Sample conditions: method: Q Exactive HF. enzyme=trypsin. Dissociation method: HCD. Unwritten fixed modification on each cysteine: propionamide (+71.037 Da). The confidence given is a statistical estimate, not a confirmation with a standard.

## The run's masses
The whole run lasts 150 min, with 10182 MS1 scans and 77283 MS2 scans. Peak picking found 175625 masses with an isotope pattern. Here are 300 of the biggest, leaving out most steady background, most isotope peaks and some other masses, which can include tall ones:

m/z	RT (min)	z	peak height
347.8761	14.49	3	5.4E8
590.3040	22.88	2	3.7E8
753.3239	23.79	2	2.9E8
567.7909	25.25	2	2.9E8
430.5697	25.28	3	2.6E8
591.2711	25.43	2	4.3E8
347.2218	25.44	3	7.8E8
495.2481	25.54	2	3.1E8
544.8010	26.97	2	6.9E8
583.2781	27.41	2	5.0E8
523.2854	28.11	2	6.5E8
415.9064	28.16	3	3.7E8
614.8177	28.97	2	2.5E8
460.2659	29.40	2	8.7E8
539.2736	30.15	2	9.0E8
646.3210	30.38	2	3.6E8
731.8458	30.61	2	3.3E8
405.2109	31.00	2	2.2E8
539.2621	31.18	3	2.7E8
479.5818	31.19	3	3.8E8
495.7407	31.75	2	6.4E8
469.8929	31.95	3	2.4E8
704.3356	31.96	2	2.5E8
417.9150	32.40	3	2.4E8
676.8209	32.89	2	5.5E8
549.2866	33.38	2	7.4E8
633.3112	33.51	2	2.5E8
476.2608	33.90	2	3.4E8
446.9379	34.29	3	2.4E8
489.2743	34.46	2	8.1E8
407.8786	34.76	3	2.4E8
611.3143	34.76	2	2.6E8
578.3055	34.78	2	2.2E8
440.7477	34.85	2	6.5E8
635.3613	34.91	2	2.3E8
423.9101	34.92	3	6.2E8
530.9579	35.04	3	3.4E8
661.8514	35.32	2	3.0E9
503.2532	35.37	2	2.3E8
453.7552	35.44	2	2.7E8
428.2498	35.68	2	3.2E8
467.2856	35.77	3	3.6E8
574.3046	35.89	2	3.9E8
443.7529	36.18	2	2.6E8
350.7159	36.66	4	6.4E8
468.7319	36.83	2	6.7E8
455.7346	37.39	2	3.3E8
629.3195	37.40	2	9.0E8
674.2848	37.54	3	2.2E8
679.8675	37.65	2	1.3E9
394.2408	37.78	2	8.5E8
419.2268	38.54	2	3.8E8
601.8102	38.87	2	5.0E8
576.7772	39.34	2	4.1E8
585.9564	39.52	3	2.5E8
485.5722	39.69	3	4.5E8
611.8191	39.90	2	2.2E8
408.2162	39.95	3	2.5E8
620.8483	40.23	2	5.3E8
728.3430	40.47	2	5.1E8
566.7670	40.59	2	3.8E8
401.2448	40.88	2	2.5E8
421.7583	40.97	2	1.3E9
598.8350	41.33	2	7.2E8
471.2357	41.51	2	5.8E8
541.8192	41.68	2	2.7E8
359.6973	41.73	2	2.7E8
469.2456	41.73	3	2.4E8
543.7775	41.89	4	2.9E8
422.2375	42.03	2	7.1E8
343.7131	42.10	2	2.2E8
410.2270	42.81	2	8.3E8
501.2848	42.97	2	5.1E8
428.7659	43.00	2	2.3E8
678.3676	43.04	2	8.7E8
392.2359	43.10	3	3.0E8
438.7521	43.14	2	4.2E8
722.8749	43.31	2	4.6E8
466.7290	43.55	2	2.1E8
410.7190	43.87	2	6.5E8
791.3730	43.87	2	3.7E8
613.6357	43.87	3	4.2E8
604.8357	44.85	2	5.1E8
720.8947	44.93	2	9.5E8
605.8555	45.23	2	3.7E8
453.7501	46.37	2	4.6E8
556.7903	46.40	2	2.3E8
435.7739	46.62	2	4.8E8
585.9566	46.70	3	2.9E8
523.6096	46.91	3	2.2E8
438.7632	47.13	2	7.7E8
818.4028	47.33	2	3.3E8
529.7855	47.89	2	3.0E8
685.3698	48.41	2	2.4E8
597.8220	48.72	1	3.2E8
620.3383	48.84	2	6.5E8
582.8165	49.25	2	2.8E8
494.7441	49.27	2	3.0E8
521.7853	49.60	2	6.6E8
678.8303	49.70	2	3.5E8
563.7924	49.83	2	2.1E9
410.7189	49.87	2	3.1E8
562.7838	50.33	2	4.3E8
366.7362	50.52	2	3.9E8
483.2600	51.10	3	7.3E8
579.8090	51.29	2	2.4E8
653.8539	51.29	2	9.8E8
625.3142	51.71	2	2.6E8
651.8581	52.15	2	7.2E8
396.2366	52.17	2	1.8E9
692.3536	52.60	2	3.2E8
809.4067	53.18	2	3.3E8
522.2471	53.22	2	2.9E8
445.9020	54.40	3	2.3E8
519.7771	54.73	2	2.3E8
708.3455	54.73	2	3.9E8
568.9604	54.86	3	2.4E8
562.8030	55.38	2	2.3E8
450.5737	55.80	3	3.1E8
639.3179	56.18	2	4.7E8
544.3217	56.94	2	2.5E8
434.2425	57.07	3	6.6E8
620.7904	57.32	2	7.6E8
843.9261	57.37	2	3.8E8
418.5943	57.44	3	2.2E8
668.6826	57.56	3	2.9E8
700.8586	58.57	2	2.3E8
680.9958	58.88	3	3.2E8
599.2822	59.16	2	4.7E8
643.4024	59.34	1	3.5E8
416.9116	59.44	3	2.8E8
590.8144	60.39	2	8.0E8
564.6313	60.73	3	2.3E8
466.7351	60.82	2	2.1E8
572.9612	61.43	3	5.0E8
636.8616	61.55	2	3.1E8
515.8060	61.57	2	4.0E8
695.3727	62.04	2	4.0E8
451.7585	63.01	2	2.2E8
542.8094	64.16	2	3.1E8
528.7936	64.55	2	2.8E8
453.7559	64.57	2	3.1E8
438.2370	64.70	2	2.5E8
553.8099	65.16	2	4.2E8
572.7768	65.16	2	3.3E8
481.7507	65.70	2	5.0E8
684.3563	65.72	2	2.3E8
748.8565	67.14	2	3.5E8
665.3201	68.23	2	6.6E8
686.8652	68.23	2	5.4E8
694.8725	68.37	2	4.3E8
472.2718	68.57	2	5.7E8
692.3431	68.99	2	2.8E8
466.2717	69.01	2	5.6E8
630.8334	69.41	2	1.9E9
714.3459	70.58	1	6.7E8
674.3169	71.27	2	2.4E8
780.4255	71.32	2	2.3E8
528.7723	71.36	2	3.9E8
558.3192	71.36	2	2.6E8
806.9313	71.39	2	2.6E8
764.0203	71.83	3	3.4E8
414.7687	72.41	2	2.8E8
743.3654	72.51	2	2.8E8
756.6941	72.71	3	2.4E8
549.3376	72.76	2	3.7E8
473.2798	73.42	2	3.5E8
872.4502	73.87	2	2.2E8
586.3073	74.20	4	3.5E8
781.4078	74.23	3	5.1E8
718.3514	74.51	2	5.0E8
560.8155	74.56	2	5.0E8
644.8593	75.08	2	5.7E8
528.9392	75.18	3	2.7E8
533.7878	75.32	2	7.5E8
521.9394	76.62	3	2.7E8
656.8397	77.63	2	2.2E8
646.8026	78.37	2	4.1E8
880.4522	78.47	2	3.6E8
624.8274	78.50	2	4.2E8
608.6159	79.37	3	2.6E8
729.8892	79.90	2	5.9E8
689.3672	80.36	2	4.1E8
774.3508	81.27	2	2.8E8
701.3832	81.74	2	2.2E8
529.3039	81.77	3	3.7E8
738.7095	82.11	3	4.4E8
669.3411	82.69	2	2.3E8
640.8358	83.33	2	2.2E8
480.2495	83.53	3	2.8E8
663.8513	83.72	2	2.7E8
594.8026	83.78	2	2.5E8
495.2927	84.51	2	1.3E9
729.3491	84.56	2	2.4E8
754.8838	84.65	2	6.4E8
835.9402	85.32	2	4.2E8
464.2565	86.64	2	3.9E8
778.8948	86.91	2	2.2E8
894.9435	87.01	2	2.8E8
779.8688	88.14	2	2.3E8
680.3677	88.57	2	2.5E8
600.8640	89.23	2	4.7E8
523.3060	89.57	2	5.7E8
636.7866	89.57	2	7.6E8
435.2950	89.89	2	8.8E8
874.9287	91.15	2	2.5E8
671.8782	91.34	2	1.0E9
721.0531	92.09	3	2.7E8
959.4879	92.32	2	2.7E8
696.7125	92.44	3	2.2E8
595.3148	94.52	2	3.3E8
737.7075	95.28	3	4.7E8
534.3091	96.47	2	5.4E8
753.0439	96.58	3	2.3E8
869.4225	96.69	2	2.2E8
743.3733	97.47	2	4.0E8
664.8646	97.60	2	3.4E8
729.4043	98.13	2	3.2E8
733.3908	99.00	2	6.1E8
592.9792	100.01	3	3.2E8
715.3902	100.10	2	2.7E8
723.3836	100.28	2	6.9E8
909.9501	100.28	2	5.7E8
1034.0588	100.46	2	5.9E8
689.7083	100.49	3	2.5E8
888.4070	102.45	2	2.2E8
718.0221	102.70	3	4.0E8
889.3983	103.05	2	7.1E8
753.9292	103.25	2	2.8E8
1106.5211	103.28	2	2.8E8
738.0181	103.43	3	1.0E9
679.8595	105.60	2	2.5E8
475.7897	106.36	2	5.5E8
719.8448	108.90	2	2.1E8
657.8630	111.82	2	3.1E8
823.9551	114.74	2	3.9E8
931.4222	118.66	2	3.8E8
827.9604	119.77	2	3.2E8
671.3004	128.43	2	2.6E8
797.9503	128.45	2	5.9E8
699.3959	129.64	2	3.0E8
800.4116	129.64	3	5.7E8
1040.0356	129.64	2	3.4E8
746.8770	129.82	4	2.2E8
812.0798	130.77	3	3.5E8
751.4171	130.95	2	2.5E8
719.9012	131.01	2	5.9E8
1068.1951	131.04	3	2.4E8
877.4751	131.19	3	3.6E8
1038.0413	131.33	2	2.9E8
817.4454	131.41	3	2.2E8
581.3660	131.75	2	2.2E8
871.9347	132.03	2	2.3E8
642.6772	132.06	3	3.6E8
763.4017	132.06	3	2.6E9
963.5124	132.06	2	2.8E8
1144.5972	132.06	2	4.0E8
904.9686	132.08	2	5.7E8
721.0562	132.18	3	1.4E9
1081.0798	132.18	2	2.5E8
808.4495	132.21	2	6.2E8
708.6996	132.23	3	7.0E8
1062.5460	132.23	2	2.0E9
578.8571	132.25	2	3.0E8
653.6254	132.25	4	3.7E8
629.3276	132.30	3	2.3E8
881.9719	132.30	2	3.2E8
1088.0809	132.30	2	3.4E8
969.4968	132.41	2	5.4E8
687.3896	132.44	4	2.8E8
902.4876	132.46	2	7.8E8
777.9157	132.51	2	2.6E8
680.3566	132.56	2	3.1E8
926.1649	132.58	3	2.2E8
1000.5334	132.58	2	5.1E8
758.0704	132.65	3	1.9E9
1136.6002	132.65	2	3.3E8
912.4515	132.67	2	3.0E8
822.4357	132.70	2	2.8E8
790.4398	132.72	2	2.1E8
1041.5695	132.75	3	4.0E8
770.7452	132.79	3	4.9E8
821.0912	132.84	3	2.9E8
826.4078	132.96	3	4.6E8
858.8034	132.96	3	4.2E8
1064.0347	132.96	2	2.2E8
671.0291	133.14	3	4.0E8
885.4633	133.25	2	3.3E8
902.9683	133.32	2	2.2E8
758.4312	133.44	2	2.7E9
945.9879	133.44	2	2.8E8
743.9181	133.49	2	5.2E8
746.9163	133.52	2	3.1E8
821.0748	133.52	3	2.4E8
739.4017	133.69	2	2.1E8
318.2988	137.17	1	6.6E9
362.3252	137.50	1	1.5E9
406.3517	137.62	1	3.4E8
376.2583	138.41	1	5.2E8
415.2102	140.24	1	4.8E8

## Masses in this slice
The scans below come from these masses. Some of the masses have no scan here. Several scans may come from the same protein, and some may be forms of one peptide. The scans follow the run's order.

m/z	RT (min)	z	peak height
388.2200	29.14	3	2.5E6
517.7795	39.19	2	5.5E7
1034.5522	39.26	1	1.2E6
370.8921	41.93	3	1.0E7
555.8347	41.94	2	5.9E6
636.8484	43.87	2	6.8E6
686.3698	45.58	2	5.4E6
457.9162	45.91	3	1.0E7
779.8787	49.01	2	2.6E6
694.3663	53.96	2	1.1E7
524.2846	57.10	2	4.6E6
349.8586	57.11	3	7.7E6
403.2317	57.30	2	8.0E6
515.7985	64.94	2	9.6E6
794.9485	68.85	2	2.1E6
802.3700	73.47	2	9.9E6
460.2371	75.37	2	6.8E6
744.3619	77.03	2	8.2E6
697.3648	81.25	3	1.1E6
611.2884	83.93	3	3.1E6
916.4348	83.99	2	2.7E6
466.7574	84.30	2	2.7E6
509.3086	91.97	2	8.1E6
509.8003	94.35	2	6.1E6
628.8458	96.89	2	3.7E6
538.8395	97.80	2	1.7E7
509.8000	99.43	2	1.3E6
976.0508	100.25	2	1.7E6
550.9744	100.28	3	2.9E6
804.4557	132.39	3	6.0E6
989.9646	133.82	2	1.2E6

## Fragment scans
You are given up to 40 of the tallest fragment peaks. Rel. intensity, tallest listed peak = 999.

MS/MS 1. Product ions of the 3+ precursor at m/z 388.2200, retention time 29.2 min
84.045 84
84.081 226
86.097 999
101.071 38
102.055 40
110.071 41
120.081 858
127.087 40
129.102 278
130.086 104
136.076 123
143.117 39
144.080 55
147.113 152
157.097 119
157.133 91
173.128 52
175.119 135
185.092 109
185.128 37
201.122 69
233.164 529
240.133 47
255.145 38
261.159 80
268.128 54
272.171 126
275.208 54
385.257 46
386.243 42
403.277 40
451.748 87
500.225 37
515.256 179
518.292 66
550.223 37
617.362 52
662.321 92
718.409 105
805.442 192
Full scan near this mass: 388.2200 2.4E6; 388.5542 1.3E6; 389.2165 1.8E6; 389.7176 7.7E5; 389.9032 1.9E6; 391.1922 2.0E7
Sequences that fit:
- IFPSTVDQKK 99%
Source protein: Calreticulin (PANT1444_LOCUS4700, A0A7S0HGS6, Phaeocystis antarctica)
Assigned peaks: imm Q-NH3 = 84.05, imm K-NH3 = 84.08, imm L/I = 86.10, imm Q = 101.07, imm F = 120.08, y1-H2O = 129.10, y1-NH3 = 130.09, y1 = 147.11, PS-CO internal = 157.10, TV-CO internal = 173.13, PS internal = 185.09, TV internal = 201.12, a2 = 233.16, b2 = 261.16, y2 = 275.21, y3-H2O = 385.26, y3-NH3 = 386.24, y8 2+ = 451.75, y4 = 518.29, y5 = 617.36, y6 = 718.41, y7 = 805.44

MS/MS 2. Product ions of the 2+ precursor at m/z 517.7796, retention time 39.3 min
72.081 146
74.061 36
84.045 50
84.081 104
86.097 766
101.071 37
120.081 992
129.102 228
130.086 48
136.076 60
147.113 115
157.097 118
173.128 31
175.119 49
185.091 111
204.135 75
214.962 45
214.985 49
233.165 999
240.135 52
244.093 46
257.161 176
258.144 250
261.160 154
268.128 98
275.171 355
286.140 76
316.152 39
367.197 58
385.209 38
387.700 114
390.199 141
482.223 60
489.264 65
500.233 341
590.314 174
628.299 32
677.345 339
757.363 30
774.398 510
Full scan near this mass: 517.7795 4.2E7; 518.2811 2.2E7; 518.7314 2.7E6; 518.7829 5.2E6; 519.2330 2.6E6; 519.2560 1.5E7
Compared with scan 1, the neutral mass is about 128.09 Da lighter. Shared peaks include scan 1's b2 and y1. Moved by the same mass, divided by the ion's charge: scan 1's y4 to 390.20 (y3 here), y5 to 489.26 (y4 here), y6 to 590.31 (y5 here), y7 to 677.35 (y6 here), y8 2+ to 387.70 (y7 2+ here).
Sequences that fit:
- IFPSTVDQK 99%
Source protein: Calreticulin (PANT1444_LOCUS4700, A0A7S0HGS6, Phaeocystis antarctica)
Assigned peaks: imm V = 72.08, imm T = 74.06, imm Q-NH3 = 84.05, imm K-NH3 = 84.08, imm L/I = 86.10, imm Q = 101.07, imm F = 120.08, y1-H2O = 129.10, y1-NH3 = 130.09, y1 = 147.11, PS-CO internal = 157.10, PS internal = 185.09, a2 = 233.17, DQ internal = 244.09, y2-H2O = 257.16, y2-NH3 = 258.14, b2 = 261.16, PST-H2O internal = 268.13, y2 = 275.17, PST internal = 286.14, TVD internal = 316.15, PSTV internal = 385.21, y7 2+ = 387.70, y3 = 390.20, y4 = 489.26, PSTVD internal = 500.23, y5 = 590.31, y6 = 677.35, y7-NH3 = 757.36, y7 = 774.40

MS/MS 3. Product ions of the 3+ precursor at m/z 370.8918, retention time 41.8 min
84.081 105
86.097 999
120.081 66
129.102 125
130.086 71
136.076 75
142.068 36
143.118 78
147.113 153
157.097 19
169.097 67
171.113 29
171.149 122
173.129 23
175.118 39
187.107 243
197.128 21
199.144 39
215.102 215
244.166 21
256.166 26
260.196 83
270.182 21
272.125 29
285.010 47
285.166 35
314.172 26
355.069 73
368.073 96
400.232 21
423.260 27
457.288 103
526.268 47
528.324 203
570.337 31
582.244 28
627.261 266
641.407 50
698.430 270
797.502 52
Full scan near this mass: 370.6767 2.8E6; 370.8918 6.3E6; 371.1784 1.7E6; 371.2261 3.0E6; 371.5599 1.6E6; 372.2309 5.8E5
Sequences that fit:
- VDVVGLAGRPK 99%
Source protein: 26S proteasome non-ATPase regulatory subunit RPN1 C-terminal domain-containing protein (PANT1444_LOCUS9254, A0A7S0HML4, Phaeocystis antarctica)
Assigned peaks: imm K-NH3 = 84.08, imm L/I = 86.10, y1-H2O = 129.10, y1-NH3 = 130.09, GL-CO internal = 143.12, y1 = 147.11, VG internal = 157.10, GL internal = 171.11, VV-CO internal = 171.15, a2 = 187.11, VV internal = 199.14, b2 = 215.10, y2 = 244.17, VVG internal = 256.17, VGL internal = 270.18, AGR internal = 285.17, b3 = 314.17, y4 = 457.29, y5 = 528.32, y6 = 641.41, y7 = 698.43, y8 = 797.50

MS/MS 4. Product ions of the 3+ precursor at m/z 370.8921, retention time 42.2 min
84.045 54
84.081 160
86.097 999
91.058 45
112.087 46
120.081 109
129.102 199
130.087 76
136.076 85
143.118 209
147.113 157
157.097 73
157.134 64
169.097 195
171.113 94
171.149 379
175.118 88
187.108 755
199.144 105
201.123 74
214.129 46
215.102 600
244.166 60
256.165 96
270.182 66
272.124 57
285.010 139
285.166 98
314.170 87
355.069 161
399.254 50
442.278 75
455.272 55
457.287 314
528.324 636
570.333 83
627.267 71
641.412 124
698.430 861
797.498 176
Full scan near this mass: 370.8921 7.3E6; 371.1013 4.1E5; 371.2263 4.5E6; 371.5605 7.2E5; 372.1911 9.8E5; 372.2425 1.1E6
Same precursor as scan 3 and at about the same time. The peaks in common include that scan's b3, y1, y2, y4, y5, y6, y7 and y8.
Sequences that fit:
- VDVVGLAGRPK 99%
Source protein: 26S proteasome non-ATPase regulatory subunit RPN1 C-terminal domain-containing protein (PANT1444_LOCUS9254, A0A7S0HML4, Phaeocystis antarctica)
Assigned peaks: imm K-NH3 = 84.08, imm L/I = 86.10, imm R-NH3 = 112.09, y1-H2O = 129.10, y1-NH3 = 130.09, GL-CO internal = 143.12, y1 = 147.11, VG internal = 157.10, GL internal = 171.11, VV-CO internal = 171.15, a2 = 187.11, VV internal = 199.14, GR internal = 214.13, b2 = 215.10, y2 = 244.17, VVG internal = 256.17, VGL internal = 270.18, AGR internal = 285.17, b3 = 314.17, y8 2+ = 399.25, y4 = 457.29, y5 = 528.32, y6 = 641.41, y7 = 698.43, y8 = 797.50

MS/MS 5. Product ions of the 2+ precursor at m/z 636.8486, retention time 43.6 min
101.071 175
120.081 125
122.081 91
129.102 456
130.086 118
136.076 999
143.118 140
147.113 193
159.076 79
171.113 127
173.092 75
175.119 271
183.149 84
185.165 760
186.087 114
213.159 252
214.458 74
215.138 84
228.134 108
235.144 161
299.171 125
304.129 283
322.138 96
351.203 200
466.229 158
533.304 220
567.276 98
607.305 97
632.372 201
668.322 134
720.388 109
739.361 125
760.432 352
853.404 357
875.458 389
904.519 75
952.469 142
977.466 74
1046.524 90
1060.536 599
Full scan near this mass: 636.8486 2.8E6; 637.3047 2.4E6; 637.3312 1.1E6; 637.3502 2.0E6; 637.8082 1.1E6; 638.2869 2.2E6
Sequences that fit:
- VIGQDGAVSSIAR 99%
Source protein: Clp R domain-containing protein (PANT1444_LOCUS13541, A0A7S0HT39, Phaeocystis antarctica)
Assigned peaks: imm Q = 101.07, y1 = 175.12, a2 = 185.17, b2 = 213.16, GAV internal = 228.13, IGQ internal = 299.17, y5 = 533.30, y6 = 632.37, y8 = 760.43, y9 = 875.46, y11 = 1060.54

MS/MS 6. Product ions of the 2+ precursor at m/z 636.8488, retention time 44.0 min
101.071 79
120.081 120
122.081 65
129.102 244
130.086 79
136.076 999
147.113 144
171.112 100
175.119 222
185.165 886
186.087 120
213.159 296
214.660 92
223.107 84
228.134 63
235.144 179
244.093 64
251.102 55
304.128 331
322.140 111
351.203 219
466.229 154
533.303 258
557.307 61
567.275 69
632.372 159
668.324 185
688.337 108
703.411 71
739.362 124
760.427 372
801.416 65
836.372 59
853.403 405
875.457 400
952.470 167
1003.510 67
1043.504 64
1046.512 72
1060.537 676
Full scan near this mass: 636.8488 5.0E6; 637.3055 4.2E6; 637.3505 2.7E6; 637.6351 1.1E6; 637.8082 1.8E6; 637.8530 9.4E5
Same precursor as scan 5 and at about the same time. The peaks in common include scan 5's b2, y1, y5, y6, y8, y9 and y11.
Sequences that fit:
- VIGQDGAVSSIAR 99%
Source protein: Clp R domain-containing protein (PANT1444_LOCUS13541, A0A7S0HT39, Phaeocystis antarctica)
Assigned peaks: imm Q = 101.07, IG internal = 171.11, y1 = 175.12, a2 = 185.17, GQ internal = 186.09, b2 = 213.16, GAV internal = 228.13, QD internal = 244.09, y5 = 533.30, y6 = 632.37, y7 = 703.41, y8 = 760.43, y9 = 875.46, y10 = 1003.51, y11-NH3 = 1043.50, y11 = 1060.54

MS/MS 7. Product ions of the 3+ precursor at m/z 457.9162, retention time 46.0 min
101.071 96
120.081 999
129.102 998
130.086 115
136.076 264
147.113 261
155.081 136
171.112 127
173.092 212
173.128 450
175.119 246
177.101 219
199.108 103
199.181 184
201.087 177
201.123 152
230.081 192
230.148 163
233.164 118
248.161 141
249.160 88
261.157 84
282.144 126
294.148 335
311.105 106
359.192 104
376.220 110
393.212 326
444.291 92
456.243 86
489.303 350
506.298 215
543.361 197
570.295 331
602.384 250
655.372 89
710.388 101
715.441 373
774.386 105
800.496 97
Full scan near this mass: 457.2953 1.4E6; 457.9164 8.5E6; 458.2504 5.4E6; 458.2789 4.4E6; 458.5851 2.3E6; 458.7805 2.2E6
Sequences that fit:
- VKPTTAGFIYM[Oxidation]K 90%
Source protein: RRM domain-containing protein (PANT1444_LOCUS18097, A0A7S0HYH2, Phaeocystis antarctica)
Assigned peaks: imm F = 120.08, y1-H2O = 129.10, y1-NH3 = 130.09, imm Y = 136.08, y1 = 147.11, y2-CH4SO = 230.15, y2 = 294.15, b8-NH3 2+ = 393.21, y4-CH4SO = 506.30, y4 = 570.30, b7 = 655.37, y6-CH4SO = 710.39, y6 = 774.39

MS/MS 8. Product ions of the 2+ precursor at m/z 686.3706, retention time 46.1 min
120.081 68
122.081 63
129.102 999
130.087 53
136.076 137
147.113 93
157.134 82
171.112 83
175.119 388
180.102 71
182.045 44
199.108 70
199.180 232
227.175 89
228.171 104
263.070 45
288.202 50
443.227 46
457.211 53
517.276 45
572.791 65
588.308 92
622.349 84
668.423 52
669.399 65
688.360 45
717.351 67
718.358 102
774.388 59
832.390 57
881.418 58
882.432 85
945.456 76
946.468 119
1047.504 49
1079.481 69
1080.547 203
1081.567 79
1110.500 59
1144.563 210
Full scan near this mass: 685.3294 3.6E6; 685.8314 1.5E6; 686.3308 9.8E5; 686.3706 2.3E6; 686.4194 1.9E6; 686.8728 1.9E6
Sequences that fit:
- VKPTTAGFIYM[Oxidation]K 99%
Source protein: RRM domain-containing protein (PANT1444_LOCUS18097, A0A7S0HYH2, Phaeocystis antarctica)
Assigned peaks: imm F = 120.08, y1-H2O = 129.10, y1-NH3 = 130.09, imm Y = 136.08, y1 = 147.11, b2 = 228.17, y3 = 457.21, y10 2+ = 572.79, y5 = 717.35, y6 = 774.39, y8 = 946.47, y9 = 1047.50, y10 = 1144.56

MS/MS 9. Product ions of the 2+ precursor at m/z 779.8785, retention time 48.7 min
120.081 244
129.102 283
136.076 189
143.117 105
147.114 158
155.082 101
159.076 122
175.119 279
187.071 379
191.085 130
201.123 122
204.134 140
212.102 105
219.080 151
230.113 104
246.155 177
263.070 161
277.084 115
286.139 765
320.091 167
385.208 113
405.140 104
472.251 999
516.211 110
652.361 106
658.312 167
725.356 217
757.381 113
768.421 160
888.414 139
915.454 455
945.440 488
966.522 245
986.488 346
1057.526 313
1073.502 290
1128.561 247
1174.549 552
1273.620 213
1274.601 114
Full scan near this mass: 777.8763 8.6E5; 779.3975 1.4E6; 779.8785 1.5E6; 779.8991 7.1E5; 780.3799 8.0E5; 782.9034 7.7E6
Sequences that fit:
- DAVVTQGYSATYGAR 99%
Source protein: Clp R domain-containing protein (PANT1444_LOCUS13541, A0A7S0HT39, Phaeocystis antarctica)
Assigned peaks: imm Y = 136.08, a2 = 159.08, y1 = 175.12, b2 = 187.07, VT internal = 201.12, TQ-H2O internal = 212.10, TQ internal = 230.11, y2 = 246.16, b3 = 286.14, b4 = 385.21, y7 = 725.36, y8 = 888.41, y9 = 945.44, y10 = 1073.50, y11 = 1174.55, y12 = 1273.62

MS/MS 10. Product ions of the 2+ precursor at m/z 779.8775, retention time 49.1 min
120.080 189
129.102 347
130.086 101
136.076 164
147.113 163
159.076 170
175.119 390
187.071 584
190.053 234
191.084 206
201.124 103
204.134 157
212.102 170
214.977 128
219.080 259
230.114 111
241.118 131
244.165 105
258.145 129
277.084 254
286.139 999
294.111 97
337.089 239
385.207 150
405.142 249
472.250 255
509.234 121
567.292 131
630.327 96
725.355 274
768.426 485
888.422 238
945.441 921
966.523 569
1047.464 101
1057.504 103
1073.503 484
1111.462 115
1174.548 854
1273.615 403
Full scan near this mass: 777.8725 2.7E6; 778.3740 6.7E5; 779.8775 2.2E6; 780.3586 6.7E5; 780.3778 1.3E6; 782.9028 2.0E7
The same precursor as scan 9 and at about the same time. Shared peaks include scan 9's b4, y1, y7, y8, y9, y10, y11 and y12.
Sequences that fit:
- DAVVTQGYSATYGAR 99%
Source protein: Clp R domain-containing protein (PANT1444_LOCUS13541, A0A7S0HT39, Phaeocystis antarctica)
Assigned peaks: imm Y = 136.08, a2 = 159.08, y1 = 175.12, b2 = 187.07, VT internal = 201.12, TQ-H2O internal = 212.10, TQ internal = 230.11, a3 = 258.15, b3 = 286.14, b4 = 385.21, y5 = 567.29, y7 = 725.36, y8 = 888.42, y9 = 945.44, y10 = 1073.50, y11 = 1174.55, y12 = 1273.62

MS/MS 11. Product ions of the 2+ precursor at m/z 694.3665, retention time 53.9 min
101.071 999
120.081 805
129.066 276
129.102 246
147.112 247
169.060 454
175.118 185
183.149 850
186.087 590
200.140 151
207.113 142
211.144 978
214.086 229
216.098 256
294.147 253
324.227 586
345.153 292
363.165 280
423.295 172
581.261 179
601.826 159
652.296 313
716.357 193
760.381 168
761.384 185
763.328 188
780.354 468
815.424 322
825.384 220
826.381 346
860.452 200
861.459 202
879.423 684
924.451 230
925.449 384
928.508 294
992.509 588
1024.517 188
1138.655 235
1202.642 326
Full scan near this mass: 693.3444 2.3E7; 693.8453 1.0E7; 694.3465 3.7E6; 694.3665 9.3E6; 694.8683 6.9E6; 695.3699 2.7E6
Sequences that fit:
- GQPLLVQASM[Oxidation]AEK 99%
Source protein: RRM domain-containing protein (PANT1444_LOCUS18097, A0A7S0HYH2, Phaeocystis antarctica)
Assigned peaks: imm Q = 101.07, y1-H2O = 129.10, y1 = 147.11, b2-NH3 = 169.06, b2 = 186.09, PLL internal = 324.23, PLLV internal = 423.30, y5 = 581.26, y11 2+ = 601.83, y6 = 652.30, y7-CH4SO = 716.36, y7-NH3 = 763.33, y7 = 780.35, y8-CH4SO = 815.42, y8 = 879.42, y9-CH4SO = 928.51, y9 = 992.51, b10-NH3 = 1024.52, y11 = 1202.64

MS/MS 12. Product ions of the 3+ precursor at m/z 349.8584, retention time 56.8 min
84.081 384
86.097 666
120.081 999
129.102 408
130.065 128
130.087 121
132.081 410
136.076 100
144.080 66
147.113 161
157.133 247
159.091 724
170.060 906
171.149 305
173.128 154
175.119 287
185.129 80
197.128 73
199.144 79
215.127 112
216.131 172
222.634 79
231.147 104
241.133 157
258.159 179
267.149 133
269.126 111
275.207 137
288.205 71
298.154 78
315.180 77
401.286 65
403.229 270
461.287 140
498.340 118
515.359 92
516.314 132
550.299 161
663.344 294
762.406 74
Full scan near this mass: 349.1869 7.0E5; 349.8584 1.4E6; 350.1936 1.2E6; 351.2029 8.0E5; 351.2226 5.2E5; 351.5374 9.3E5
Sequences that fit:
- WVVSDWKK 99%
Source protein: Calreticulin (PANT1444_LOCUS4700, A0A7S0HGS6, Phaeocystis antarctica)
Assigned peaks: imm K-NH3 = 84.08, y1-H2O = 129.10, y1-NH3 = 130.09, y1 = 147.11, imm W = 159.09, y3-NH3 2+ = 222.63, y3 2+ = 231.15, a2 = 258.16, y2 = 275.21, y3 = 461.29, y5 = 663.34, y6 = 762.41

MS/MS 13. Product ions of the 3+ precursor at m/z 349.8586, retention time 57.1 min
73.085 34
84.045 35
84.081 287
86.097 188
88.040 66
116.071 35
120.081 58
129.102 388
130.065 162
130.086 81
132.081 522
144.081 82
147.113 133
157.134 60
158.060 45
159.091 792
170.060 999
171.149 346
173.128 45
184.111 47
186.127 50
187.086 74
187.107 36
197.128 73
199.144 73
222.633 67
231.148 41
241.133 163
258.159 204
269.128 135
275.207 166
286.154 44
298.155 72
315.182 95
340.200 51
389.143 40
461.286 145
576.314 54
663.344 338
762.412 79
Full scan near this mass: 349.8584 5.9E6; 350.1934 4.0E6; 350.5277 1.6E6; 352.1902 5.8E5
The same precursor as scan 12 and at about the same time. The peaks in common include scan 12's y1, y2, y3, y3 2+, y5 and y6.
Sequences that fit:
- WVVSDWKK 99%
Source protein: Calreticulin (PANT1444_LOCUS4700, A0A7S0HGS6, Phaeocystis antarctica)
Assigned peaks: imm K-NH3 = 84.08, imm D = 88.04, y1-H2O = 129.10, y1-NH3 = 130.09, y1 = 147.11, imm W = 159.09, y3-NH3 2+ = 222.63, y3 2+ = 231.15, a2 = 258.16, y2 = 275.21, b2 = 286.15, SDW internal = 389.14, y3 = 461.29, y4 = 576.31, y5 = 663.34, y6 = 762.41

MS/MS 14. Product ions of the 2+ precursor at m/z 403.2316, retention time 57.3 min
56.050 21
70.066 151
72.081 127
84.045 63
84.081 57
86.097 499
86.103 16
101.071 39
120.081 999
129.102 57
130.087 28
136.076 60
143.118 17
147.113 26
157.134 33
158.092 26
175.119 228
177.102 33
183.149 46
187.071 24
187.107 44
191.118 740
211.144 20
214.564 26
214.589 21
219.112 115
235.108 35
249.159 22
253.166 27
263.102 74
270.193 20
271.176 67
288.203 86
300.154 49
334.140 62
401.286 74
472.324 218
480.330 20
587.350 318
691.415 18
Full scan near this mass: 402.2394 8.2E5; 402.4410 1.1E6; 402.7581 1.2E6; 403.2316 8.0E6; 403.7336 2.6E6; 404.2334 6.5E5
Sequences that fit:
- EFGALLR 65%
Source protein: Ubiquitinyl hydrolase 1 (PANT1444_LOCUS3330, A0A7S0E3L9, Phaeocystis antarctica), if the peptide is right
Assigned peaks: imm E-H2O = 84.05, imm L/I = 86.10, imm F = 120.08, y1-NH3 = 158.09, y1 = 175.12, y2-H2O = 270.19, y2-NH3 = 271.18, y2 = 288.20, b3 = 334.14, y3 = 401.29, y4 = 472.32

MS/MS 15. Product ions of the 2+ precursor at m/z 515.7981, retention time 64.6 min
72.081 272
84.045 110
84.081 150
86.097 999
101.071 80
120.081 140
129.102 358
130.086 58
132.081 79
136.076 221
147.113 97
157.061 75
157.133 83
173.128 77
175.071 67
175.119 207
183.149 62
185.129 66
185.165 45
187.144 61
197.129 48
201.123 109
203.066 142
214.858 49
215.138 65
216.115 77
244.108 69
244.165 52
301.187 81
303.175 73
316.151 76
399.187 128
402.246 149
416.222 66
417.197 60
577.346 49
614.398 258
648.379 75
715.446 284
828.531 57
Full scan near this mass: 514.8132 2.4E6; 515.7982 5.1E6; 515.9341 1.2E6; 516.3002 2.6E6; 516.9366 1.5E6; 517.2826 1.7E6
Sequences that fit:
- SDLTVLVQR 99%
Source protein: RRM domain-containing protein (PANT1444_LOCUS18097, A0A7S0HYH2, Phaeocystis antarctica)
Assigned peaks: imm V = 72.08, imm Q-NH3 = 84.05, imm L/I = 86.10, imm Q = 101.07, TV-CO internal = 173.13, a2 = 175.07, y1 = 175.12, LT-CO internal = 187.14, LT-H2O internal = 197.13, TV internal = 201.12, b2 = 203.07, LT internal = 215.14, y2 = 303.18, b3 = 316.15, b4-H2O = 399.19, y3 = 402.25, b4 = 417.20, y5 = 614.40, y6 = 715.45, y7 = 828.53

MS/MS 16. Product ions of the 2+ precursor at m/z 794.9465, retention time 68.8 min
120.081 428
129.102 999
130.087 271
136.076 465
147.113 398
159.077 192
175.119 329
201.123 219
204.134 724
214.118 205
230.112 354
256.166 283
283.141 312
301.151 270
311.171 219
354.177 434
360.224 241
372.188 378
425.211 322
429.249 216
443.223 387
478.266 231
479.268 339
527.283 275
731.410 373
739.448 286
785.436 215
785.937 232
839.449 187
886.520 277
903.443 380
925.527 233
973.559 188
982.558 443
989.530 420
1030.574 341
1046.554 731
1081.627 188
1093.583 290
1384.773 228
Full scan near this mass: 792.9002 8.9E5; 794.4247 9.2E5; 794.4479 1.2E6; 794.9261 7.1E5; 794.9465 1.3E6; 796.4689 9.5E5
Sequences that fit:
- RPVSSLVFSGPTGVGK as its M+1 isotope 99%
Source protein: Clp R domain-containing protein (PANT1444_LOCUS13541, A0A7S0HT39, Phaeocystis antarctica)
Assigned peaks: imm F = 120.08, y1-H2O = 129.10, y1-NH3 = 130.09, y1 = 147.11, y2 = 204.13, GVG internal = 214.12, y4 = 360.22, b9-H2O 2+ = 478.27, b5 = 527.28, b7 = 739.45, p-H2O 2+ = 785.44, p-NH3 2+ = 785.94, b8 = 886.52, b9 = 973.56, b10 = 1030.57, b14 = 1384.77

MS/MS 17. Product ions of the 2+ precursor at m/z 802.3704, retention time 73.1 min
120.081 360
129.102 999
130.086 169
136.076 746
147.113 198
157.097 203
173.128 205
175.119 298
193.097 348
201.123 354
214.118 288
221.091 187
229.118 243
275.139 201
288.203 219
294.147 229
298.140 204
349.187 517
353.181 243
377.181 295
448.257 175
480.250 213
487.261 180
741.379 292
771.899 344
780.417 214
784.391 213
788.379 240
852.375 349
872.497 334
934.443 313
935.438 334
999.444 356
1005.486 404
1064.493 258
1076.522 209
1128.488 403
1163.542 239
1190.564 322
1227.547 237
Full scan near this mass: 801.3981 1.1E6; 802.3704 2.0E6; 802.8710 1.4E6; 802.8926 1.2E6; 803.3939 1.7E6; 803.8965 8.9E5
Sequences that fit:
- GVGYVEFGDAESVM[Oxidation]K 99%
Source protein: RRM domain-containing protein (PANT1444_LOCUS18097, A0A7S0HYH2, Phaeocystis antarctica)
Assigned peaks: imm F = 120.08, a2 = 129.10, y1-NH3 = 130.09, imm Y = 136.08, y1 = 147.11, b2 = 157.10, GY-CO internal = 193.10, b3 = 214.12, GY internal = 221.09, y2 = 294.15, a4 = 349.19, b4 = 377.18, y4 = 480.25, y8-CH4SO = 788.38, y8 = 852.38, y9 = 999.44, y10-CH4SO = 1064.49, y10 = 1128.49, y11 = 1227.55
Likely co-fragmented peptide: EVSVNAASDTVEDLR, charge 2, m/z 802.89; its peaks: y1 = 175.12, b2 = 229.12, y2 = 288.20, y8 = 934.44, y9 = 1005.49, y10 = 1076.52, y11 = 1190.56

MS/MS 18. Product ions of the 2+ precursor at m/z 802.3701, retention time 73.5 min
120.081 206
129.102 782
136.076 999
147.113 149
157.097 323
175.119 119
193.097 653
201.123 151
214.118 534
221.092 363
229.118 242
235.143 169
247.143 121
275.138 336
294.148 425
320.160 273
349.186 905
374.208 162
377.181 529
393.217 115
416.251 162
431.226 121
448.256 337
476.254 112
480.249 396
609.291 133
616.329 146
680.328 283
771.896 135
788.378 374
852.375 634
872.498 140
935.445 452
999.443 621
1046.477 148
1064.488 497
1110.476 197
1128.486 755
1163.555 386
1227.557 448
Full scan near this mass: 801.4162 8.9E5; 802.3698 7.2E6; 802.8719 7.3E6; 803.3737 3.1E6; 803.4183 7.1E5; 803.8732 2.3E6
Same precursor as scan 17 and at about the same time. The peaks in common include that scan's b4, y1, y2, y4, y8, y9, y10 and y11.
Sequences that fit:
- GVGYVEFGDAESVM[Oxidation]K 99%
Source protein: RRM domain-containing protein (PANT1444_LOCUS18097, A0A7S0HYH2, Phaeocystis antarctica)
Assigned peaks: imm F = 120.08, a2 = 129.10, imm Y = 136.08, y1 = 147.11, b2 = 157.10, GY-CO internal = 193.10, VE-CO internal = 201.12, b3 = 214.12, GY internal = 221.09, VE internal = 229.12, y2 = 294.15, VGY internal = 320.16, a4 = 349.19, b4 = 377.18, y3 = 393.22, y4-CH4SO = 416.25, a5 = 448.26, b5 = 476.25, y4 = 480.25, y5 = 609.29, y6-CH4SO = 616.33, y6 = 680.33, y8-CH4SO = 788.38, y8 = 852.38, y9-CH4SO = 935.45, y9 = 999.44, y10-CH4SO = 1064.49, y10-H2O = 1110.48, y10 = 1128.49, y11-CH4SO = 1163.56, y11 = 1227.56

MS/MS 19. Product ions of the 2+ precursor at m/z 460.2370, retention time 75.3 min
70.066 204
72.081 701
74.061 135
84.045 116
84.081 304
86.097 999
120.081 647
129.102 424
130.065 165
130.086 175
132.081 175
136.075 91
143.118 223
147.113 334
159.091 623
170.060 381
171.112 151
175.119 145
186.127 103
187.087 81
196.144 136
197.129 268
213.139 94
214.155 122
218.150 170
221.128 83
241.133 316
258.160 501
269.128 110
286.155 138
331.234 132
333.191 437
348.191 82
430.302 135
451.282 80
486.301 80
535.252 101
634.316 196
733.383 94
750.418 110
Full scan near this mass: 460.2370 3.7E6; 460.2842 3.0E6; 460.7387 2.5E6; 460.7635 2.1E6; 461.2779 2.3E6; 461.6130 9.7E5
Against scan 12, this peptide measures about 128.09 Da lighter. Shared peaks include scan 12's y1. Moved by the same mass: that scan's y3 to 333.19 (y2 here), y5 to 535.25 (y4 here), y6 to 634.32 (y5 here).
Sequences that fit:
- WVVSDWK 99%
Source protein: Calreticulin (PANT1444_LOCUS4700, A0A7S0HGS6, Phaeocystis antarctica)
Assigned peaks: imm V = 72.08, imm K-NH3 = 84.08, y1-H2O = 129.10, y1-NH3 = 130.09, y1 = 147.11, imm W = 159.09, a2 = 258.16, b2 = 286.16, y2 = 333.19, y4 = 535.25, y5 = 634.32, y6 = 733.38

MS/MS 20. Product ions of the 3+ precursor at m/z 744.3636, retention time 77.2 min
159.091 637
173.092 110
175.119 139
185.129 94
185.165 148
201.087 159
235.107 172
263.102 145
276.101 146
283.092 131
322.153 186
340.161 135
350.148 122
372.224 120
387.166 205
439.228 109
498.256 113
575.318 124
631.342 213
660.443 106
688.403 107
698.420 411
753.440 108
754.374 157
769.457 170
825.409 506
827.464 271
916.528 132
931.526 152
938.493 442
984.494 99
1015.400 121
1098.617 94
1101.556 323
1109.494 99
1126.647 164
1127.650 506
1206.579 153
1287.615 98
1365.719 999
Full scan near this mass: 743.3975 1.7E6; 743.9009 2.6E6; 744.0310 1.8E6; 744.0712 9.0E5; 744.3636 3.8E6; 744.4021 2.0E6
Sequences that fit:
- FDSSYDRGSPTTFAPNQVIK as its M+1 isotope 90%
Source protein: peptidylprolyl isomerase (PANT1444_LOCUS20261, A0A7S0NF69, Phaeocystis antarctica)
Assigned peaks: a2 = 235.11, b2 = 263.10, y6 = 698.42, y7 = 769.46, y8 = 916.53, y18 2+ = 984.49, b9 = 1015.40

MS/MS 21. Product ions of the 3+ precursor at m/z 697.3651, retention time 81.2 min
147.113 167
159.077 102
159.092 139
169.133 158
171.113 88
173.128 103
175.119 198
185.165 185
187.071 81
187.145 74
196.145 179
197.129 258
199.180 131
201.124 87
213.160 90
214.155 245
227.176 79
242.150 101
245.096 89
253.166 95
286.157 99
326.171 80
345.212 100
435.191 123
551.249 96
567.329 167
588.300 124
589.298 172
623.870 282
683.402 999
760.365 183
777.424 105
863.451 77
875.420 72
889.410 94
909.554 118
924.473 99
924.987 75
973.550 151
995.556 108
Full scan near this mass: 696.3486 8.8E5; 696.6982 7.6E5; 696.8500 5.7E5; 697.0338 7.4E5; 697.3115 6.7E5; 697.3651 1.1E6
Sequences that fit:
- QITGFQTHTTPVLLAM[Oxidation]GEK as its M+2 isotope 75%
- QITGFQ[Deamidated]THTTPVLLAM[Oxidation]GEK as its M+1 isotope 5%
Deamidation and a 13C precursor both add about 1 Da.
Source protein: 26S proteasome non-ATPase regulatory subunit RPN1 C-terminal domain-containing protein (PANT1444_LOCUS9254, A0A7S0HML4, Phaeocystis antarctica), if the peptide is right
Assigned peaks (top candidate): y1 = 147.11, a2 = 214.16, b2 = 242.15, b3-NH3 = 326.17, y5 = 551.25, y7 = 777.42

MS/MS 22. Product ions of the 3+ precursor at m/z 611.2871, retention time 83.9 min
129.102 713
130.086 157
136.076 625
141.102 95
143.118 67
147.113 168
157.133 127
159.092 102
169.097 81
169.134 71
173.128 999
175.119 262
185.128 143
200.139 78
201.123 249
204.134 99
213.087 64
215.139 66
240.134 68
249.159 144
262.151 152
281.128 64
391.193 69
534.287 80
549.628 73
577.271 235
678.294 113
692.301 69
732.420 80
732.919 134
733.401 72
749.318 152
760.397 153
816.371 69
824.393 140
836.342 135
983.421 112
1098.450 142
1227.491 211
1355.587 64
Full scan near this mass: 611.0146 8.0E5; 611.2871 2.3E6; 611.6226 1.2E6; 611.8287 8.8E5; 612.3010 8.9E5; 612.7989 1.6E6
Sequences that fit:
- TVYLKEDFSGDWESR 99%
Source protein: Calreticulin (PANT1444_LOCUS4700, A0A7S0HGS6, Phaeocystis antarctica)
Assigned peaks: imm Y = 136.08, imm W = 159.09, a2 = 173.13, y1 = 175.12, b2 = 201.12, y2 = 262.15, y3 = 391.19, y4 = 577.27, y11 2+ = 678.29, y5 = 692.30, y6 = 749.32, y13 2+ = 816.37, y8 = 983.42, y9 = 1098.45, y10 = 1227.49, y11 = 1355.59

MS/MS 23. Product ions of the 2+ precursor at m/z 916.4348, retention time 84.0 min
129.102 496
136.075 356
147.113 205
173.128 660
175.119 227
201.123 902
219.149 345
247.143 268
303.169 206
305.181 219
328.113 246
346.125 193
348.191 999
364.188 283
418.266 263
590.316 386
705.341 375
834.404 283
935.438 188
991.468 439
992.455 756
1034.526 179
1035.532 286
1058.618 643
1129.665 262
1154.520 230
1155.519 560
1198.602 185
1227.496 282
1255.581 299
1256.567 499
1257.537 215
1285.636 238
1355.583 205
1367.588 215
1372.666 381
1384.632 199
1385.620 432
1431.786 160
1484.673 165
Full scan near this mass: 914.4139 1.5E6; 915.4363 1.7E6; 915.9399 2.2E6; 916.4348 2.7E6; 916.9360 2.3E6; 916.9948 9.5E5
The same neutral mass as scan 22, in a different charge state and at about the same time. The peaks in common include scan 22's b2, y1, y10 and y11.
Sequences that fit:
- TVYLKEDFSGDWESR 65%
Source protein: Calreticulin (PANT1444_LOCUS4700, A0A7S0HGS6, Phaeocystis antarctica), if the peptide is right
Assigned peaks: imm Y = 136.08, a2 = 173.13, y1 = 175.12, b2 = 201.12, b3 = 364.19, y10 = 1227.50, b11 = 1255.58, y11 = 1355.58

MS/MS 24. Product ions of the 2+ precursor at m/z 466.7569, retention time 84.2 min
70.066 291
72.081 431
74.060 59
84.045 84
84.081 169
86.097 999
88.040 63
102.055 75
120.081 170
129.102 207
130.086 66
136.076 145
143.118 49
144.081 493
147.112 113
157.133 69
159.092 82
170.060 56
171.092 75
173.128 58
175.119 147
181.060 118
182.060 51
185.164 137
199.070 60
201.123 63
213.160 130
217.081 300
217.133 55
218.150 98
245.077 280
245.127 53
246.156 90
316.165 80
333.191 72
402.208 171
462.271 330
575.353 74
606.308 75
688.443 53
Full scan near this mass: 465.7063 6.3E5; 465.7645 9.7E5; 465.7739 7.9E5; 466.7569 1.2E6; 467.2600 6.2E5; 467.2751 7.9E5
Sequences that fit:
- DELLPFAK 99%
Source protein: Clp R domain-containing protein (PANT1444_LOCUS13541, A0A7S0HT39, Phaeocystis antarctica)
Assigned peaks: imm P = 70.07, imm E-H2O = 84.05, imm K-NH3 = 84.08, imm L/I = 86.10, a1 = 88.04, imm E = 102.06, imm F = 120.08, y1-H2O = 129.10, y1-NH3 = 130.09, y1 = 147.11, y2-NH3 = 201.12, a2 = 217.08, PF-CO internal = 217.13, y2 = 218.15, b2 = 245.08, PF internal = 245.13, PFA internal = 316.17, y4 = 462.27, y5 = 575.35, y6 = 688.44

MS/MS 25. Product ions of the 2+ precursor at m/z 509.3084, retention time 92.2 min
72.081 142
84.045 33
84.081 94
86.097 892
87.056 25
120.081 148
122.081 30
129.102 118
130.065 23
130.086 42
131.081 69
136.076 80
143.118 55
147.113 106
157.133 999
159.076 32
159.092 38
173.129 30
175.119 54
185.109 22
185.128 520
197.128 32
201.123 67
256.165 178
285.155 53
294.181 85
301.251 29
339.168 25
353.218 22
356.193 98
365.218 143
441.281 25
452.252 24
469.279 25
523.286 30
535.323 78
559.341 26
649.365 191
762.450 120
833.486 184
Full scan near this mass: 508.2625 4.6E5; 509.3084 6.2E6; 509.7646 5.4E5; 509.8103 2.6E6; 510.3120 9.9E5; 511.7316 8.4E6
Sequences that fit:
- ALALNGIAFK 99%
Source protein: RRM domain-containing protein (PANT1444_LOCUS18097, A0A7S0HYH2, Phaeocystis antarctica)
Assigned peaks: imm K-NH3 = 84.08, imm L/I = 86.10, imm N = 87.06, imm F = 120.08, y1-H2O = 129.10, y1-NH3 = 130.09, y1 = 147.11, a2 = 157.13, b2 = 185.13, b3 = 256.17, LNG internal = 285.16, y2 = 294.18, ALNG internal = 356.19, y3 = 365.22, b6-NH3 = 523.29, y5 = 535.32, y6 = 649.37, y7 = 762.45, y8 = 833.49

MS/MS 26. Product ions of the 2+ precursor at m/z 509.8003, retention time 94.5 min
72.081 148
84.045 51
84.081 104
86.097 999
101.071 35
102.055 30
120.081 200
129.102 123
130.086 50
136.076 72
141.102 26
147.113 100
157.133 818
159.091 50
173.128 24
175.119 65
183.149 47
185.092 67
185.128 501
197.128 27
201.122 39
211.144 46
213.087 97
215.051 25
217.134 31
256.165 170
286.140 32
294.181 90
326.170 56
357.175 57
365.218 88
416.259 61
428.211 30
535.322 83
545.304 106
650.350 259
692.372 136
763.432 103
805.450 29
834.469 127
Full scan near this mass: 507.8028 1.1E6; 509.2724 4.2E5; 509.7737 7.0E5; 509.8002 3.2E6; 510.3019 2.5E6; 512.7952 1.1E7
Relative to scan 25, this peptide measures about 0.98 Da heavier. Shared peaks include scan 25's b2, b3, y1, y2, y3 and y5. Moved by the same mass: scan 25's y6 to 650.35, y7 to 763.43, y8 to 834.47.
Sequences that fit:
- ALALN[Deamidated]GIAFK 99%
Source protein: RRM domain-containing protein (PANT1444_LOCUS18097, A0A7S0HYH2, Phaeocystis antarctica)
Assigned peaks: imm K-NH3 = 84.08, imm L/I = 86.10, imm F = 120.08, y1-H2O = 129.10, y1-NH3 = 130.09, y1 = 147.11, a2 = 157.13, b2 = 185.13, b3 = 256.17, LN[Deamidated]G internal = 286.14, y2 = 294.18, ALN[Deamidated]G internal = 357.18, y3 = 365.22, y5 = 535.32, y6 = 650.35, y7 = 763.43, y8 = 834.47

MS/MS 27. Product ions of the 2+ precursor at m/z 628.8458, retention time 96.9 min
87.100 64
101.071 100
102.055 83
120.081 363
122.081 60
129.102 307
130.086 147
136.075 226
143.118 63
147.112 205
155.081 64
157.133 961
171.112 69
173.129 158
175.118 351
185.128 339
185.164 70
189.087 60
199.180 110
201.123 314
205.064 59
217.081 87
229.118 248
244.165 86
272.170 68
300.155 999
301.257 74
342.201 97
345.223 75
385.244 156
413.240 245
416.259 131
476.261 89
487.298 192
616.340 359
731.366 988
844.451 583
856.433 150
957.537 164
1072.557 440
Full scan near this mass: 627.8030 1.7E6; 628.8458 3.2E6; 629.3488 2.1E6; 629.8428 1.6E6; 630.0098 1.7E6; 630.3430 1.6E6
Sequences that fit:
- AIDLIDEAAAVR 99%
Source protein: Clp R domain-containing protein (PANT1444_LOCUS13541, A0A7S0HT39, Phaeocystis antarctica)
Assigned peaks: imm E = 102.06, AV-CO internal = 143.12, a2 = 157.13, AV internal = 171.11, y1 = 175.12, b2 = 185.13, ID-CO internal = 201.12, ID internal = 229.12, b3 = 300.16, IDL internal = 342.20, y3 = 345.22, a4 = 385.24, b4 = 413.24, y4 = 416.26, y5 = 487.30, y6 = 616.34, y7 = 731.37, y8 = 844.45, y9 = 957.54, y10 = 1072.56

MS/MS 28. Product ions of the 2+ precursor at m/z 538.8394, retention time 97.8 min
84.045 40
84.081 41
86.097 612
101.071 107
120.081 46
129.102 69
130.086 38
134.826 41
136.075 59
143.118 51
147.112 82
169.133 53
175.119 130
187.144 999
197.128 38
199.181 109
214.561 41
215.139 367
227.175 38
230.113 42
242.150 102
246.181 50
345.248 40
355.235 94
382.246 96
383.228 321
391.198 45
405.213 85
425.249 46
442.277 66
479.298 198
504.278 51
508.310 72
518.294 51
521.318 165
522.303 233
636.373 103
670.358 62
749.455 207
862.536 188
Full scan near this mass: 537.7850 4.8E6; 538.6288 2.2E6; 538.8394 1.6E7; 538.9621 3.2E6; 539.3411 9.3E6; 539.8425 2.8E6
Sequences that fit:
- TLIIQYVVK 99%
Source protein: Calreticulin (PANT1444_LOCUS4700, A0A7S0HGS6, Phaeocystis antarctica)
Assigned peaks: imm Q-NH3 = 84.05, imm K-NH3 = 84.08, imm L/I = 86.10, imm Q = 101.07, y1-H2O = 129.10, y1-NH3 = 130.09, imm Y = 136.08, y1 = 147.11, a2 = 187.14, b2-H2O = 197.13, LI-CO internal = 199.18, b2 = 215.14, LI internal = 227.18, IQ internal = 242.15, y2 = 246.18, y3 = 345.25, IIQ internal = 355.24, QYV internal = 391.20, IQY internal = 405.21, IQYV internal = 504.28, y4 = 508.31, IIQY internal = 518.29, y5 = 636.37, y6 = 749.46, y7 = 862.54

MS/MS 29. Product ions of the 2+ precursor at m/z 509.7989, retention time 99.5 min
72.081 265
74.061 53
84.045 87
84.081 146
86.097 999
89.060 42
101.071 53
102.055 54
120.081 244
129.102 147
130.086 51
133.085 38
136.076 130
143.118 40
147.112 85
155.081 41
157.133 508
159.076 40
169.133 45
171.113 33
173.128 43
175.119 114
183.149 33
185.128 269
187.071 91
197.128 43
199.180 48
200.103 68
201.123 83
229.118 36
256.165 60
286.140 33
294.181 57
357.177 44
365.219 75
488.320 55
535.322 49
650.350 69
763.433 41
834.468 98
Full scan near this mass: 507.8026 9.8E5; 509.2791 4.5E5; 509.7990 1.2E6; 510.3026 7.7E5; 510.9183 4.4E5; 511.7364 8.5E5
Same precursor as scan 26, but 5 min later. The peaks in common include scan 26's b3, y1, y2, y3, y5, y6, y7 and y8.
Sequences that fit:
- ALALN[Deamidated]GIAFK 99%
Source protein: RRM domain-containing protein (PANT1444_LOCUS18097, A0A7S0HYH2, Phaeocystis antarctica)
Assigned peaks: imm K-NH3 = 84.08, imm L/I = 86.10, imm F = 120.08, y1-H2O = 129.10, y1-NH3 = 130.09, GI-CO internal = 143.12, y1 = 147.11, a2 = 157.13, GI internal = 171.11, b2 = 185.13, LN[Deamidated]-CO internal = 201.12, LN[Deamidated] internal = 229.12, b3 = 256.17, LN[Deamidated]G internal = 286.14, y2 = 294.18, ALN[Deamidated]G internal = 357.18, y3 = 365.22, y5 = 535.32, y6 = 650.35, y7 = 763.43, y8 = 834.47

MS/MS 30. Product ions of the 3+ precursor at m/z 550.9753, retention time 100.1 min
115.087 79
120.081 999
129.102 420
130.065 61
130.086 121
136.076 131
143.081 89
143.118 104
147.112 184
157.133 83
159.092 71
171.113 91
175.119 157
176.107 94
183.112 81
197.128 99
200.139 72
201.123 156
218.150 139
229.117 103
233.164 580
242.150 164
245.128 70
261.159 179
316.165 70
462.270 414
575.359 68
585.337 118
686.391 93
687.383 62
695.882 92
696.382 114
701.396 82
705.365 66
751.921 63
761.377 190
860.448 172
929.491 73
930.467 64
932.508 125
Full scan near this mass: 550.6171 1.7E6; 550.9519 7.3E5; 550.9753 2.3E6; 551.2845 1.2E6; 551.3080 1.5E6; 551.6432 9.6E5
Compared with scan 24, the neutral mass is about 718.40 Da heavier. The peaks in common include that scan's y1, y2, y4 and y5.
Sequences that fit:
- LFAATSKDELLPFAK 99%
Source protein: Clp R domain-containing protein (PANT1444_LOCUS13541, A0A7S0HT39, Phaeocystis antarctica)
Assigned peaks: AA-CO internal = 115.09, imm F = 120.08, y1-H2O = 129.10, y1-NH3 = 130.09, AA internal = 143.08, y1 = 147.11, y3 2+ = 183.11, y2-H2O = 200.14, y2-NH3 = 201.12, y2 = 218.15, a2 = 233.16, PF internal = 245.13, b2 = 261.16, PFA internal = 316.17, y4 = 462.27, y5 = 575.36, y13 2+ = 695.88, y13 2+ isotope = 696.38, b7-H2O = 701.40, y8 = 932.51

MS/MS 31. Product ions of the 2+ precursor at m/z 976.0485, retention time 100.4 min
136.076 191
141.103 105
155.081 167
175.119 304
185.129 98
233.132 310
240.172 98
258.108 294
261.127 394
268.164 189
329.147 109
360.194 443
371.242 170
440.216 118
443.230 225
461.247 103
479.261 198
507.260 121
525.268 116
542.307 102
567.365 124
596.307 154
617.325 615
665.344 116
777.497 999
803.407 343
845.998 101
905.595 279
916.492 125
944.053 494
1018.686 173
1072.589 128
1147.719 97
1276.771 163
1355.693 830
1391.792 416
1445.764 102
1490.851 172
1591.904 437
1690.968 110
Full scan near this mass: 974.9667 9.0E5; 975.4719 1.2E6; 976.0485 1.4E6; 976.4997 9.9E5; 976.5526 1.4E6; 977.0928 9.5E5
Sequences that fit:
- M[Oxidation]LVTVDEELKPLPVPVR 99%
Source protein: 26S proteasome non-ATPase regulatory subunit RPN1 C-terminal domain-containing protein (PANT1444_LOCUS9254, A0A7S0HML4, Phaeocystis antarctica)
Assigned peaks: y1 = 175.12, a2 = 233.13, b2 = 261.13, b3 = 360.19, y3 = 371.24, b4-H2O = 443.23, b4 = 461.25, b5-H2O = 542.31, y5 = 567.37, y7 = 777.50, y15 2+ = 846.00, y8 = 905.60, p-CH4SO 2+ = 944.05, y9 = 1018.69, y10 = 1147.72, y11 = 1276.77, y12 = 1391.79, y13 = 1490.85, y14 = 1591.90, y15 = 1690.97

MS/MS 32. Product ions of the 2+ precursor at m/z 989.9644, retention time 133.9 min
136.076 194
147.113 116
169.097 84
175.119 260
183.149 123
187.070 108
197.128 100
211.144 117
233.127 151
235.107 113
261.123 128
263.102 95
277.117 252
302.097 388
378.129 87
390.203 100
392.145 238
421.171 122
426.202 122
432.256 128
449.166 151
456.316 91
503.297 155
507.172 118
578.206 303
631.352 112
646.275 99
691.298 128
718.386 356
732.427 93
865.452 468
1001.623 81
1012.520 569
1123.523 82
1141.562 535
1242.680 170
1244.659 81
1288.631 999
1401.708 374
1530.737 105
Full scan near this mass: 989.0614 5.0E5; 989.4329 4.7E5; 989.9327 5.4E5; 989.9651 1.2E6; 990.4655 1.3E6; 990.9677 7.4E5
Sequences that fit: unassigned

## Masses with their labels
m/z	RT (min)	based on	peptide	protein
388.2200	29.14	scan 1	IFPSTVDQKK	Calreticulin (A0A7S0HGS6)
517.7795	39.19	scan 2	IFPSTVDQK	Calreticulin (A0A7S0HGS6)
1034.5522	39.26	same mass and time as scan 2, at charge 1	IFPSTVDQK	Calreticulin (A0A7S0HGS6)
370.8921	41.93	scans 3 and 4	VDVVGLAGRPK	26S proteasome non-ATPase regulatory subunit RPN1 C-terminal domain-containing protein (A0A7S0HML4)
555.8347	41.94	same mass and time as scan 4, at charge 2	VDVVGLAGRPK	26S proteasome non-ATPase regulatory subunit RPN1 C-terminal domain-containing protein (A0A7S0HML4)
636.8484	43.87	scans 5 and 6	VIGQDGAVSSIAR	Clp R domain-containing protein (A0A7S0HT39)
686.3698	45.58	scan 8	VKPTTAGFIYM[Oxidation]K	RRM domain-containing protein (A0A7S0HYH2)
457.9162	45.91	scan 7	VKPTTAGFIYM[Oxidation]K	RRM domain-containing protein (A0A7S0HYH2)
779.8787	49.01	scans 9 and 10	DAVVTQGYSATYGAR	Clp R domain-containing protein (A0A7S0HT39)
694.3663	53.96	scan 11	GQPLLVQASM[Oxidation]AEK	RRM domain-containing protein (A0A7S0HYH2)
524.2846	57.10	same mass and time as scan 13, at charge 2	WVVSDWKK	Calreticulin (A0A7S0HGS6)
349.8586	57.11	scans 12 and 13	WVVSDWKK	Calreticulin (A0A7S0HGS6)
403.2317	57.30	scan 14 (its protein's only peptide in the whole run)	EFGALLR (uncertain)	Ubiquitinyl hydrolase 1 (A0A7S0E3L9), if the peptide is right (rests on one peptide)
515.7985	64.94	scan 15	SDLTVLVQR	RRM domain-containing protein (A0A7S0HYH2)
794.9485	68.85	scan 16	RPVSSLVFSGPTGVGK as its M+1 isotope	Clp R domain-containing protein (A0A7S0HT39)
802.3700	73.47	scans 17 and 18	GVGYVEFGDAESVM[Oxidation]K	RRM domain-containing protein (A0A7S0HYH2)
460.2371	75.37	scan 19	WVVSDWK	Calreticulin (A0A7S0HGS6)
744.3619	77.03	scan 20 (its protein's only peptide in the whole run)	FDSSYDRGSPTTFAPNQVIK as its M+1 isotope	peptidylprolyl isomerase (A0A7S0NF69) (rests on one peptide)
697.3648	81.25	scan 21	QITGFQTHTTPVLLAM[Oxidation]GEK as its M+2 isotope (uncertain)	26S proteasome non-ATPase regulatory subunit RPN1 C-terminal domain-containing protein (A0A7S0HML4), if the peptide is right
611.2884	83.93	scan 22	TVYLKEDFSGDWESR	Calreticulin (A0A7S0HGS6)
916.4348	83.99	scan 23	TVYLKEDFSGDWESR (uncertain)	Calreticulin (A0A7S0HGS6), if the peptide is right
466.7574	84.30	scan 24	DELLPFAK	Clp R domain-containing protein (A0A7S0HT39)
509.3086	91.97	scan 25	ALALNGIAFK	RRM domain-containing protein (A0A7S0HYH2)
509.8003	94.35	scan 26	ALALN[Deamidated]GIAFK	RRM domain-containing protein (A0A7S0HYH2)
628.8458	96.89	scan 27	AIDLIDEAAAVR	Clp R domain-containing protein (A0A7S0HT39)
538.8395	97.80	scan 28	TLIIQYVVK	Calreticulin (A0A7S0HGS6)
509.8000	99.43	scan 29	ALALN[Deamidated]GIAFK	RRM domain-containing protein (A0A7S0HYH2)
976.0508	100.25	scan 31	M[Oxidation]LVTVDEELKPLPVPVR	26S proteasome non-ATPase regulatory subunit RPN1 C-terminal domain-containing protein (A0A7S0HML4)
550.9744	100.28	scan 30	LFAATSKDELLPFAK	Clp R domain-containing protein (A0A7S0HT39)
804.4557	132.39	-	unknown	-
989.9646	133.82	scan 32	unknown	-

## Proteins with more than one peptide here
- Scans 1, 2, 12, 13, 19, 22 and 28: 6 peptides of Calreticulin (PANT1444_LOCUS4700, A0A7S0HGS6, Phaeocystis antarctica). These scans cover residues 24-46, 95-103 and 117-126 of its 405 residues. Scan 23 may belong here too.
- Scans 3, 4 and 31: 2 peptides of 26S proteasome non-ATPase regulatory subunit RPN1 C-terminal domain-containing protein (PANT1444_LOCUS9254, A0A7S0HML4, Phaeocystis antarctica). These scans cover residues 205-221 and 226-236 of its 292 residues. Scan 21 may belong here too.
- Scans 5, 6, 9, 10, 16, 24, 27 and 30: 6 peptides of Clp R domain-containing protein (PANT1444_LOCUS13541, A0A7S0HT39, Phaeocystis antarctica). These scans cover residues 134-148, 455-466, 534-546, 560-575 and 786-800 of its 888 residues.
- Scans 7, 8, 11, 15, 17, 18, 25, 26 and 29: 5 peptides of RRM domain-containing protein (PANT1444_LOCUS18097, A0A7S0HYH2, Phaeocystis antarctica). These scans cover residues 79-87, 123-160 and 357-368 of its 405 residues.